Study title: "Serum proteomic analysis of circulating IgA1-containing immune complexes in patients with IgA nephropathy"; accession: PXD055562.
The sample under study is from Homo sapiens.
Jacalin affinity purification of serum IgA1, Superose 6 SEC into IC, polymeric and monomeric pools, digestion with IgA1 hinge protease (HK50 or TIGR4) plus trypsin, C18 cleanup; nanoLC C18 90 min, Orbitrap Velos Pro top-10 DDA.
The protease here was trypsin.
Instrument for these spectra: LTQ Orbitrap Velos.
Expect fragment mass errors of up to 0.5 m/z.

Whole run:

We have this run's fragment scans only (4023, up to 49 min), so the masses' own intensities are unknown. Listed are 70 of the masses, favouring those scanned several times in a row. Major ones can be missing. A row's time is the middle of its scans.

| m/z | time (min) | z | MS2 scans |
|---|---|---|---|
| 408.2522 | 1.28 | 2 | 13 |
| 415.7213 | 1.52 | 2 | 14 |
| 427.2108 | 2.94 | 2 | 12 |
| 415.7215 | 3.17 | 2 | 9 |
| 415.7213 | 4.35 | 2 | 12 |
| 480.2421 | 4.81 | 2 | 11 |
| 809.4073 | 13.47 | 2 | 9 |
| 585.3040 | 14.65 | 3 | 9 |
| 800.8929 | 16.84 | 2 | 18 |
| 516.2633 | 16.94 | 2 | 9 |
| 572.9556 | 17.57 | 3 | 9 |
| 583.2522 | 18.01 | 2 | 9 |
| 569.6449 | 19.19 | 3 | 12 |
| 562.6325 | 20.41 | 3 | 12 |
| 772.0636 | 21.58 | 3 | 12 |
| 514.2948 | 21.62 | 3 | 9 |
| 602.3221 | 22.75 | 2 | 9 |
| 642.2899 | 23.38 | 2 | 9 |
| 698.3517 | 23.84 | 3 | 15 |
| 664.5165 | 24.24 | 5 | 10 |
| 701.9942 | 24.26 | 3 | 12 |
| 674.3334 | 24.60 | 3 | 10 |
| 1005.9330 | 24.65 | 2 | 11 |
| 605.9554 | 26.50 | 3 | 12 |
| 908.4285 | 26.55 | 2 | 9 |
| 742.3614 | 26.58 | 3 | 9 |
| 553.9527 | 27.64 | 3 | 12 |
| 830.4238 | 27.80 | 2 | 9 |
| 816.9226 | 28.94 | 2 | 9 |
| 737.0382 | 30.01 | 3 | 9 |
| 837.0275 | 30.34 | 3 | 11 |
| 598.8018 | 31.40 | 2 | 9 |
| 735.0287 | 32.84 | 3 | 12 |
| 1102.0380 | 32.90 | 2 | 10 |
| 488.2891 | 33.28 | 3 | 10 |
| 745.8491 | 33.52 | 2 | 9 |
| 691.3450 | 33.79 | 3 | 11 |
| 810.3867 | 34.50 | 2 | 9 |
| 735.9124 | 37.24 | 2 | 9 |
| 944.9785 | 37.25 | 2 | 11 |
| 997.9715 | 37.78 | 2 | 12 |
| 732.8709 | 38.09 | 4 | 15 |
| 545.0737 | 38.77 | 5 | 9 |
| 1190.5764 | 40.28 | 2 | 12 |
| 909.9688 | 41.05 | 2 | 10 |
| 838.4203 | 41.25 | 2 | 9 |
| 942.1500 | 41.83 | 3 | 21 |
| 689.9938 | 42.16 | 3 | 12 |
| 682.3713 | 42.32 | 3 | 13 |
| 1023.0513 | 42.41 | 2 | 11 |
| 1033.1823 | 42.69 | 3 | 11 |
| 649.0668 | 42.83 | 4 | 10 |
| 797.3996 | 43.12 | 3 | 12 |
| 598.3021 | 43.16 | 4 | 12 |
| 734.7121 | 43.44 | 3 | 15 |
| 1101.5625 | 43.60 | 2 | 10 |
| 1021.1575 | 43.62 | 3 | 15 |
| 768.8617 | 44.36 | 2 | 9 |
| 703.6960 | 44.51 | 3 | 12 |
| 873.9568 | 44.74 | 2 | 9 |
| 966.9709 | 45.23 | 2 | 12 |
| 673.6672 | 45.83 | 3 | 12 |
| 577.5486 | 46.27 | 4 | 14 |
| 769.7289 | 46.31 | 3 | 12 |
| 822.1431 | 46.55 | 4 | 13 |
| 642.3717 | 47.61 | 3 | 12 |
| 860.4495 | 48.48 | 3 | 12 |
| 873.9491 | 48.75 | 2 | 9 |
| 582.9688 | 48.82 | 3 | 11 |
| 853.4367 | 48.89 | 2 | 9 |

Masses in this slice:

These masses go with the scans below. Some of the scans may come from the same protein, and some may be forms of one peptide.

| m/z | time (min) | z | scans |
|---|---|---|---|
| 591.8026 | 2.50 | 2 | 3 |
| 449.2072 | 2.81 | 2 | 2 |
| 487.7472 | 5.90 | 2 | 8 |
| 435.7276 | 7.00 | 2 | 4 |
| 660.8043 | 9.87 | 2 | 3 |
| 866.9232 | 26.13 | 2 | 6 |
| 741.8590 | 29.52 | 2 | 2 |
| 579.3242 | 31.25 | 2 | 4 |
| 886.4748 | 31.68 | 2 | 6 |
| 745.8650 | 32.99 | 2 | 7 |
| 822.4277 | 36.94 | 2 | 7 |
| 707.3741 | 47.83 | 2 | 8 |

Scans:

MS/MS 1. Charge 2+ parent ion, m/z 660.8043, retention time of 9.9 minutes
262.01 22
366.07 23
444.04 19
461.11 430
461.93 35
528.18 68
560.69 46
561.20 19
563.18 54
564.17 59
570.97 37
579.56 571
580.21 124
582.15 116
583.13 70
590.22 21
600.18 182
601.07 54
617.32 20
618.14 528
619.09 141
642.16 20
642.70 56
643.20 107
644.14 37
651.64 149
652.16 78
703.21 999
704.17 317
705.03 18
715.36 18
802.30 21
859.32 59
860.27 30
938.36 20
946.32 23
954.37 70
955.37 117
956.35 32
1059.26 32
Proposed peptide: AESSSGVPGTADSR
Confidence: 99%
From: Apolipoprotein B-100 (APOB, P04114)
Labelled peaks:
703.21: y7
618.14: b7
704.17: y7 13C
600.18: b7-H2O
651.64: precursor-H2O^2+
619.09: b7 13C
859.32: y9
601.07: b7-H2O 13C
560.69: y12^2+
1059.26: b12
860.27: y9 13C
946.32: y10
262.01: y2
590.22: a7
802.30: y8
444.04: b5-H2O
715.36: b8

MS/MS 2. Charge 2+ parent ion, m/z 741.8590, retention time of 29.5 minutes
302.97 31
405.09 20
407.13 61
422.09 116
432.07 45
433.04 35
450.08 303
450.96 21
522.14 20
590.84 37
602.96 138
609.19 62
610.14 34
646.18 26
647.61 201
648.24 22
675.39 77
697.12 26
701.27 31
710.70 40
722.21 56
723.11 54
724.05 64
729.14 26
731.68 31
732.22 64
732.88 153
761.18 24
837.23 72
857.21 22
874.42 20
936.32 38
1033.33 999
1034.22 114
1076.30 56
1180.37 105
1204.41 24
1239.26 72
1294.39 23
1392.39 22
Proposed peptide: TSNFPVDLSDYPK
Confidence: 99%
From: Apolipoprotein B-100 (APOB, P04114)
Labelled peaks:
1033.33: y9
450.08: b4
647.61: y11^2+
732.88: precursor-H2O^2+
422.09: a4
1034.22: y9 13C
1180.37: y10
1239.26: b11
837.23: y7
609.19: y5
407.13: y3
1076.30: b10
722.21: y6
432.07: b4-H2O
936.32: y8
590.84: y10^2+
302.97: b3
646.18: b6
761.18: b7
1294.39: y11
857.21: b8-NH3
450.96: b4 13C
522.14: y4
874.42: b8

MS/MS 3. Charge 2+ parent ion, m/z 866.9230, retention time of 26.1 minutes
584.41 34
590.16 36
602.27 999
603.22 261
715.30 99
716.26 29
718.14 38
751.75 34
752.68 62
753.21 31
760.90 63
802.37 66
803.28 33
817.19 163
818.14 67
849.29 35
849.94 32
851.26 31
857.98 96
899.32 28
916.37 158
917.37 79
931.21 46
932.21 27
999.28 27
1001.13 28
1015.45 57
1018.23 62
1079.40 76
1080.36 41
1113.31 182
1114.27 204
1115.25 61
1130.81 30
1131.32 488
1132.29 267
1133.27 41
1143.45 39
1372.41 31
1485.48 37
Proposed peptide: DICEEQVNSLPGSITK
Confidence: 99%
From: Complement C3 (C3, P01024)
Labelled peaks:
602.27: y6
1131.32: b10
1132.29: b10 13C
603.22: y6 13C
1114.27: b10-NH3
1113.31: b10-H2O
817.19: b7
916.37: y9
715.30: y7
857.98: precursor-H2O^2+
917.37: y9 13C
818.14: b7 13C
802.37: y8
752.68: y14^2+
1018.23: b9
1115.25: b10-NH3 13C
1015.45: y10
931.21: b8
1143.45: y11
718.14: b6
1485.48: b14
590.16: b5
803.28: y8 13C
1372.41: b13
716.26: y7 13C
899.32: y9-NH3
932.21: b8 13C

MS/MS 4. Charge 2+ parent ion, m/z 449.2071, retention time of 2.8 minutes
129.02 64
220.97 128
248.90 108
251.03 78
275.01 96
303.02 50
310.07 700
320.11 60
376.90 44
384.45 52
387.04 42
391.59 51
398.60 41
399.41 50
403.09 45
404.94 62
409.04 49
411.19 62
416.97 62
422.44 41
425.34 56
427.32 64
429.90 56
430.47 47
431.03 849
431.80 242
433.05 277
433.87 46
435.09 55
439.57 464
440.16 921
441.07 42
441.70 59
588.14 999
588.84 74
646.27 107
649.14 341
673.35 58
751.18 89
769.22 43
Proposed peptide: TFSHDYK
Confidence: 90%
From: Apolipoprotein B-100 (APOB, P04114)
Labelled peaks:
588.14: b5
440.16: precursor-H2O^2+
310.07: y2
649.14: y5
220.97: a2
248.90: b2
751.18: b6
129.02: y1-H2O
398.60: y6^2+

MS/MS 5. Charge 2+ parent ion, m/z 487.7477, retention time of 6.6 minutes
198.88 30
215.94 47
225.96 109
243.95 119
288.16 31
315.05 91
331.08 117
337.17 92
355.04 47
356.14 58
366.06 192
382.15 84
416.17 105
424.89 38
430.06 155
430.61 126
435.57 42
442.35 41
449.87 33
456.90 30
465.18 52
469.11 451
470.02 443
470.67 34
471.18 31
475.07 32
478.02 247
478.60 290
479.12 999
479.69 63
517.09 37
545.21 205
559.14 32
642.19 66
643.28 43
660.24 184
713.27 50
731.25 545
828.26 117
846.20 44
Proposed peptide: NEADELRK
Confidence: 90%
From: Apolipoprotein L1 (APOL1, O14791)
Labelled peaks:
731.25: y6
478.60: precursor-H2O^2+
545.21: y4
366.06: y6^2+
660.24: y5
430.06: b4
430.61: y7^2+
243.95: b2
331.08: y5^2+
828.26: b7
225.96: b2-H2O
416.17: y3
315.05: b3
642.19: y5-H2O
713.27: y6-H2O
215.94: a2
559.14: b5

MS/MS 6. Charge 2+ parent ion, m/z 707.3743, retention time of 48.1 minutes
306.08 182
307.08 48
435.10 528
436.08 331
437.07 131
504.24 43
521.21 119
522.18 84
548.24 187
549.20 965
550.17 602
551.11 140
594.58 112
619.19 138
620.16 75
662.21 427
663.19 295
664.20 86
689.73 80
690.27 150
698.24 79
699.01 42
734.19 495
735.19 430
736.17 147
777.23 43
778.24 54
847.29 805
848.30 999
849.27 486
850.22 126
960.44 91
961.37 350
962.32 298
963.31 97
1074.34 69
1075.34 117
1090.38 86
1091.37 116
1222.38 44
Proposed peptide: EPINIIDALEMR
Confidence: 99%
From: Apolipoprotein B-100 (APOB, P04114)
Labelled peaks:
848.30: b8-H2O
549.20: b5-H2O
847.29: y7
435.10: y3
734.19: y6
849.27: b8-H2O 13C
662.21: b6-H2O
961.37: b9-H2O
548.24: y4
306.08: y2
619.19: y5
1091.37: b10-NH3
960.44: y8
1090.38: b10-H2O
698.24: precursor-H2O^2+
620.16: y5 13C
1074.34: y9
778.24: b7-NH3
1222.38: b11-NH3
777.23: b7-H2O

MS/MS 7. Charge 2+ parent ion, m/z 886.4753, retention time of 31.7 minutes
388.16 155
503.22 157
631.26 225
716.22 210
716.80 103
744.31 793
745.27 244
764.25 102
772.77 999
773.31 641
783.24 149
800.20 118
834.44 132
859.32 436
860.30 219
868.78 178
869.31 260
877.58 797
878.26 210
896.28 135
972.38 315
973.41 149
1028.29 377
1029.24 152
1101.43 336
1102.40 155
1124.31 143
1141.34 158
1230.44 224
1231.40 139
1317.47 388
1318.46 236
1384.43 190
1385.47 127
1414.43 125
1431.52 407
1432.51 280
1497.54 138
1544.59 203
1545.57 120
Proposed peptide: NILNSEELDIQDLKK
Confidence: 99%
From: Apolipoprotein B-100 (APOB, P04114)
Labelled peaks:
772.77: y13^2+
877.58: precursor-H2O^2+
744.31: y6
859.32: y7
1431.52: y12
1317.47: y11
1028.29: b9
1101.43: y9
972.38: y8
1432.51: y12 13C
745.27: y6 13C
1318.46: y11 13C
631.26: y5
1230.44: y10
860.30: y7 13C
716.22: y12^2+
878.26: precursor-NH3^2+
1544.59: y13
1384.43: b12
1141.34: b10
503.22: y4
1102.40: y9 13C
388.16: y3
1029.24: b9 13C
783.24: b7-NH3
973.41: y8 13C
1124.31: b10-NH3
1231.40: y10 13C
1497.54: b13
896.28: b8-NH3
1385.47: b12 13C
1414.43: y12-NH3
1545.57: y13 13C
800.20: b7

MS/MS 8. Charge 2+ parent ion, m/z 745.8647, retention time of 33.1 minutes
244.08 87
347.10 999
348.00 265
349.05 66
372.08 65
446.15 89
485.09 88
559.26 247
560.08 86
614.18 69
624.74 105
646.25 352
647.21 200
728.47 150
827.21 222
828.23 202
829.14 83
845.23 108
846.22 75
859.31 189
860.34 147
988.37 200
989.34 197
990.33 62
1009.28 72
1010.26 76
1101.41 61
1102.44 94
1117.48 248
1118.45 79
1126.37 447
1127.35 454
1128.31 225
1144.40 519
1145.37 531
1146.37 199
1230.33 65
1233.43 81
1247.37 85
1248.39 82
Proposed peptide: EEMLENVSLVCPK
Confidence: 99%
From: Apolipoprotein B-100 (APOB, P04114)
Labelled peaks:
347.10: y3
1144.40: b10
1127.35: b10-NH3
1126.37: b10-H2O
646.25: y6
559.26: y5
1128.31: b10-NH3 13C
827.21: b7-H2O
988.37: y9
859.31: y8
845.23: b7
446.15: y4
485.09: b4-H2O
244.08: y2
560.08: y5 13C
1247.37: b11
1248.39: b11 13C
846.22: b7 13C
614.18: b5-H2O
372.08: b3-H2O
1230.33: b11-NH3
1101.41: y10

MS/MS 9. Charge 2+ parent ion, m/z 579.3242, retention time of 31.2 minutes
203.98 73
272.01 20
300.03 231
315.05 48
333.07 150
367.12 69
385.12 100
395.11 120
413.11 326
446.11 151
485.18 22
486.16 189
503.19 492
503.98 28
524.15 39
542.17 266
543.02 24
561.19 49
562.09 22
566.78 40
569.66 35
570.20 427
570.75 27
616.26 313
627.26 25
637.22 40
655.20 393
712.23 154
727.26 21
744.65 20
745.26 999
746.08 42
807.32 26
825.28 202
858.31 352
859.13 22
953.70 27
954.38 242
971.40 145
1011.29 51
Proposed peptide: ADLIEIGLEGK
Confidence: 99%
From: Apolipoprotein B-100 (APOB, P04114)
Labelled peaks:
745.26: y7
503.19: y5
570.20: precursor-H2O^2+
655.20: b6
858.31: y8
413.11: b4
616.26: y6
542.17: b5
954.38: b9
300.03: b3
825.28: b8
486.16: y5-NH3 or y9^2+
712.23: b7
446.11: y4
333.07: y3
971.40: y9
395.11: b4-H2O
385.12: a4
203.98: y2
1011.29: b10
315.05: y3-H2O
746.08: y7 13C
637.22: b6-H2O
524.15: b5-H2O
807.32: b8-H2O
627.26: a6
543.02: b5 13C
859.13: y8 13C
485.18: y5-H2O
727.26: y7-H2O
272.01: a3

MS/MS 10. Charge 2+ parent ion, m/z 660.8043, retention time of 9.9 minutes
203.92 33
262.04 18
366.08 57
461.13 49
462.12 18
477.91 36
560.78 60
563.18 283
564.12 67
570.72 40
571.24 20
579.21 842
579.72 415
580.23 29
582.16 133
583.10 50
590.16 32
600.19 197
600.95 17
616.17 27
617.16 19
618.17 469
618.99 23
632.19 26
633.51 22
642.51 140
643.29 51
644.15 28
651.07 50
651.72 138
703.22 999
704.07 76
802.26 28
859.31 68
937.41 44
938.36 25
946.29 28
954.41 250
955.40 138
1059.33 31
Same precursor as scan 1 and at about the same time. The peaks in common include that scan's b7, b12, y2, y7, y8, y9, y10 and y12^2+.
Proposed peptide: AESSSGVPGTADSR
Confidence: 90%
From: Apolipoprotein B-100 (APOB, P04114)
Labelled peaks:
703.22: y7
618.17: b7
600.19: b7-H2O
651.72: precursor-H2O^2+
704.07: y7 13C
859.31: y9
560.78: y12^2+
590.16: a7
1059.33: b12
802.26: y8
946.29: y10
618.99: b7 13C
262.04: y2

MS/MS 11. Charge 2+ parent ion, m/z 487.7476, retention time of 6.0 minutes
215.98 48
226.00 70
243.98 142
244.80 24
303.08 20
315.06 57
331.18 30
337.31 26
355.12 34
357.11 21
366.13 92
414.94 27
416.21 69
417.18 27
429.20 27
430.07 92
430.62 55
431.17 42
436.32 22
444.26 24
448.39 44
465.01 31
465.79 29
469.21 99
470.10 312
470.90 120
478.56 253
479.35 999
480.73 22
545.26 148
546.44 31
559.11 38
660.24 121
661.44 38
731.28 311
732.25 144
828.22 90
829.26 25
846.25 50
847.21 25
The same precursor as scan 5. Shared peaks include that scan's b5, b7, y3, y4, y5, y6, y6^2+ and y7^2+.
Proposed peptide: NEADELRK
Confidence: 90%
From: Apolipoprotein L1 (APOL1, O14791)
Labelled peaks:
731.28: y6
478.56: precursor-H2O^2+
545.26: y4
732.25: y6 13C
243.98: b2
660.24: y5
430.07: b4
366.13: y6^2+
828.22: b7
226.00: b2-H2O
416.21: y3
315.06: b3
430.62: y7^2+
215.98: a2
661.44: y5 13C
559.11: b5
546.44: y4 13C
417.18: y3 13C
829.26: b7 13C
303.08: y2

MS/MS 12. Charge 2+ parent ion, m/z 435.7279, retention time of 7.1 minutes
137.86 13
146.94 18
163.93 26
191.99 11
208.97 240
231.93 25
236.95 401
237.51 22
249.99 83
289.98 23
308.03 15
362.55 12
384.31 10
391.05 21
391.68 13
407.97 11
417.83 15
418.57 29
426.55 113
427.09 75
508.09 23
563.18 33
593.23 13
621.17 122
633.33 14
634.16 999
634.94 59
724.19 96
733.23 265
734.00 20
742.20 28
Proposed peptide: HVAEAICK
Confidence: 99%
From: Apolipoprotein B-100 (APOB, P04114)
Labelled peaks:
634.16: y6
236.95: b2
733.23: y7
208.97: a2
621.17: b6
426.55: precursor-H2O^2+
724.19: b7
249.99: y2
563.18: y5
231.93: y2-H2O
289.98: b3-H2O
508.09: b5
146.94: y1
308.03: b3

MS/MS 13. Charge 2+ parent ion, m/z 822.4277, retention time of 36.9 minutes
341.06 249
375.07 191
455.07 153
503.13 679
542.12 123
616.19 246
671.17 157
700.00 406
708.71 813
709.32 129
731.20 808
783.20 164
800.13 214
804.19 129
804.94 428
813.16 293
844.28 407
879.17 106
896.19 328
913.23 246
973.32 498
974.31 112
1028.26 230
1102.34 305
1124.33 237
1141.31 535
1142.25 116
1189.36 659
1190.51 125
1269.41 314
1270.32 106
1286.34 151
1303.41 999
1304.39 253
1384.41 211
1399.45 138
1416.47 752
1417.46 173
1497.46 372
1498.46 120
Relative to scan 7, this peptide measures about 128.10 Da lighter. The peaks in common include scan 7's b7, b9, b10, b12 and b13. Moved by the same mass: that scan's y4 to 375.07 (y3 here), y5 to 503.13 (y4 here), y6 to 616.19 (y5 here), y7 to 731.20 (y6 here), y8 to 844.28 (y7 here).
Proposed peptide: NILNSEELDIQDLK
Confidence: 99%
From: Apolipoprotein B-100 (APOB, P04114)
Labelled peaks:
1303.41: y11
708.71: y12^2+
731.20: y6
1416.47: y12
503.13: y4
1189.36: y10
1141.31: b10
973.32: y8
844.28: y7
1497.46: b13
896.19: b8-NH3
1269.41: b11
1102.34: y9
813.16: precursor-H2O^2+
1304.39: y11 13C
341.06: b3
616.19: y5
913.23: b8
1124.33: b10-NH3
1028.26: b9
800.13: b7
1384.41: b12
375.07: y3
1417.46: y12 13C
783.20: b7-NH3
671.17: b6
455.07: b4
1286.34: y11-NH3
1399.45: y12-NH3
1190.51: y10 13C
542.12: b5
1498.46: b13 13C
1142.25: b10 13C
974.31: y8 13C
1270.32: b11 13C

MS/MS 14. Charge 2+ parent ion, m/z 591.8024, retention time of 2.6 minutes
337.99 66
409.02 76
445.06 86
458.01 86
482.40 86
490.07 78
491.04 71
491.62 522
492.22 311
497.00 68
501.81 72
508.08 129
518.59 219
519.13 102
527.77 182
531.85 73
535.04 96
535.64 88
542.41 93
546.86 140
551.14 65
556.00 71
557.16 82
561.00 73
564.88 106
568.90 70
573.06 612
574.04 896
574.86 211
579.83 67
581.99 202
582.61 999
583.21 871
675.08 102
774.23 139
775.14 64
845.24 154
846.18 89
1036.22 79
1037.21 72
Proposed peptide: LSHAVNNYHK
Confidence: 99%
From: Apolipoprotein B-100 (APOB, P04114)
Labelled peaks:
582.61: precursor-H2O^2+
491.62: y8^2+
518.59: b9^2+
845.24: y7
774.23: y6
508.08: b5
675.08: y5
535.04: y9^2+
846.18: y7 13C
1036.22: b9
490.07: b5-H2O
409.02: b4
561.00: y4
337.99: b3
775.14: y6 13C

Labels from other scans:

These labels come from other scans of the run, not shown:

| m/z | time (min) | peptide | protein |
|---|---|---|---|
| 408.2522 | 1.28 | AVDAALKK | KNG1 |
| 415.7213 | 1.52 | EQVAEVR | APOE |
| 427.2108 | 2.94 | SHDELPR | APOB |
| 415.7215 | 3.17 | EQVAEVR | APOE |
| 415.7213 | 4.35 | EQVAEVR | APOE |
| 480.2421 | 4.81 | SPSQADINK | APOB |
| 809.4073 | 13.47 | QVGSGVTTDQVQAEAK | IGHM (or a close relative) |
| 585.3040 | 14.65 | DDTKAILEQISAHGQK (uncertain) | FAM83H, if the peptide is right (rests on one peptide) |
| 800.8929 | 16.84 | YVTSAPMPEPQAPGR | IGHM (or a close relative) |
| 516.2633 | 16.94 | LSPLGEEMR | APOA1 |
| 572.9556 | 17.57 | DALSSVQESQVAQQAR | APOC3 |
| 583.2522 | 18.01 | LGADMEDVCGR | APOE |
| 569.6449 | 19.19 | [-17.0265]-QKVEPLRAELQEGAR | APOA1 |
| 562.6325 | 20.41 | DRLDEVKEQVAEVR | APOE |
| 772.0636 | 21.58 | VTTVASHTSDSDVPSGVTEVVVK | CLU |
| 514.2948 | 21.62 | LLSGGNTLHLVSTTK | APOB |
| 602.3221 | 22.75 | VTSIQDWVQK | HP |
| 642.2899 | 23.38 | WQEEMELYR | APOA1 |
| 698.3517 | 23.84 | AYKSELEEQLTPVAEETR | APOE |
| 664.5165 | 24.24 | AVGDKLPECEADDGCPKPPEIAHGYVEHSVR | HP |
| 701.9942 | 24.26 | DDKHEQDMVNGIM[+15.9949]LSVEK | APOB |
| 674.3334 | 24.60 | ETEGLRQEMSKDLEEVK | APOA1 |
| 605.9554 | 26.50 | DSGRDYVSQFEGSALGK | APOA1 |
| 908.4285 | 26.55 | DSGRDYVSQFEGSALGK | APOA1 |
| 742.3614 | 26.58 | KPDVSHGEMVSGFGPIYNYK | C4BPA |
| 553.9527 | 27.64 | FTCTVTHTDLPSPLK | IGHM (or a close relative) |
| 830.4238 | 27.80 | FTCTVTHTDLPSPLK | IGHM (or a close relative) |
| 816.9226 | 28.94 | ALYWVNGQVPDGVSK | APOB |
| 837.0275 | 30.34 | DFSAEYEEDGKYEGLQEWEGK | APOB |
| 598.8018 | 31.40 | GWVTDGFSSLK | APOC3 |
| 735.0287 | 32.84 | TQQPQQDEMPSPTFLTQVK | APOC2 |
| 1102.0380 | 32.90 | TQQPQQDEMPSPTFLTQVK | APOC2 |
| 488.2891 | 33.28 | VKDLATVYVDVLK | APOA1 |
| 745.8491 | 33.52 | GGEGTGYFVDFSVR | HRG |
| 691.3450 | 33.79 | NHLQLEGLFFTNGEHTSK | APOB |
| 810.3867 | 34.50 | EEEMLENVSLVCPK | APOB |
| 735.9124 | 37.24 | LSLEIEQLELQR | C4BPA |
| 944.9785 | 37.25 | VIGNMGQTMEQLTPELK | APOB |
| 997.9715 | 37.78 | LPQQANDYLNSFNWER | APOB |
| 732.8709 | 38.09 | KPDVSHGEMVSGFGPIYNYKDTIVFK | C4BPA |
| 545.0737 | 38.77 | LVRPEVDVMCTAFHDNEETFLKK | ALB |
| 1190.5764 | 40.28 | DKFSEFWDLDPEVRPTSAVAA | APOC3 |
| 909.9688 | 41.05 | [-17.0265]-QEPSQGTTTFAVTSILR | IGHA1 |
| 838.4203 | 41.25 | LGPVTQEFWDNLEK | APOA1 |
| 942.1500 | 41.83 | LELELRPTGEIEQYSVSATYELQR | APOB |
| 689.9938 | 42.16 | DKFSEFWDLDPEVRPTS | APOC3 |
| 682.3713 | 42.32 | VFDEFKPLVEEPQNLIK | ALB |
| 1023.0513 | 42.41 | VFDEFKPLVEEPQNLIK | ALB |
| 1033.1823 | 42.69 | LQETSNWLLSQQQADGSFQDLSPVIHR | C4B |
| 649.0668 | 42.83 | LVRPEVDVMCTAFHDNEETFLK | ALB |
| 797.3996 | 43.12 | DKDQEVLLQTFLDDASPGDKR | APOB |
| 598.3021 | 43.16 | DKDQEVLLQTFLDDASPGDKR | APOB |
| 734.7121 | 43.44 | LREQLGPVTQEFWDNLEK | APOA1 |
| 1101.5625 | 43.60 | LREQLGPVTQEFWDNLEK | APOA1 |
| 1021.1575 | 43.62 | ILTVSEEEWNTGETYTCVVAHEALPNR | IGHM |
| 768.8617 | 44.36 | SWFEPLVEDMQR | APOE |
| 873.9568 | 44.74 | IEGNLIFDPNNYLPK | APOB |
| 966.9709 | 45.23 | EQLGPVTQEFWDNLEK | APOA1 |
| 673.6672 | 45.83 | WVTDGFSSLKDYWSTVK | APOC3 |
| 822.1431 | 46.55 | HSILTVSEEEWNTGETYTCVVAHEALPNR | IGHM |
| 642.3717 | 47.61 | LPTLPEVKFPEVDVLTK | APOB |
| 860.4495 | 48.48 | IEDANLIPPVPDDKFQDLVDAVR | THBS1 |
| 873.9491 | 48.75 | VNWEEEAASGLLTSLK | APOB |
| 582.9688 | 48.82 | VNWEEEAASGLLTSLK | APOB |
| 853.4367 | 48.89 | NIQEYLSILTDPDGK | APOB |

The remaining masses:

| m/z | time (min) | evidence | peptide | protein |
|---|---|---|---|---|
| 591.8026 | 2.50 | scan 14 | LSHAVNNYHK | APOB |
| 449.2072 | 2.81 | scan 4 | TFSHDYK | APOB |
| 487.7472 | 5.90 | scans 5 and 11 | NEADELRK | APOL1 |
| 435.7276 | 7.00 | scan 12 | HVAEAICK | APOB |
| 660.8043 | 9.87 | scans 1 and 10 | AESSSGVPGTADSR | APOB |
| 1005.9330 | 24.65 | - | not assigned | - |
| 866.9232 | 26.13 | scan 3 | DICEEQVNSLPGSITK | C3 |
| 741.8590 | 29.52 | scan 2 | TSNFPVDLSDYPK | APOB |
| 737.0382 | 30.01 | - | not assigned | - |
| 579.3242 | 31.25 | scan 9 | ADLIEIGLEGK | APOB |
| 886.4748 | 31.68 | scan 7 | NILNSEELDIQDLKK | APOB |
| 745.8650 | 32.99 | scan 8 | EEMLENVSLVCPK | APOB |
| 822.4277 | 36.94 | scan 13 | NILNSEELDIQDLK | APOB |
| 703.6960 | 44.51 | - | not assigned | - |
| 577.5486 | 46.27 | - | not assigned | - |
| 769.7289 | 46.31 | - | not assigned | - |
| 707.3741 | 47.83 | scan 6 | EPINIIDALEMR | APOB |

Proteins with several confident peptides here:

- Scans 1, 2, 4, 6, 7, 8, 9, 10, 12, 13 and 14: 10 peptides of Apolipoprotein B-100 (APOB, P04114). These scans cover residues 29-41, 58-71, 255-262, 445-454, 599-613, 685-695, 1190-1202, 1941-1947 and 2032-2043 of its 4563 residues.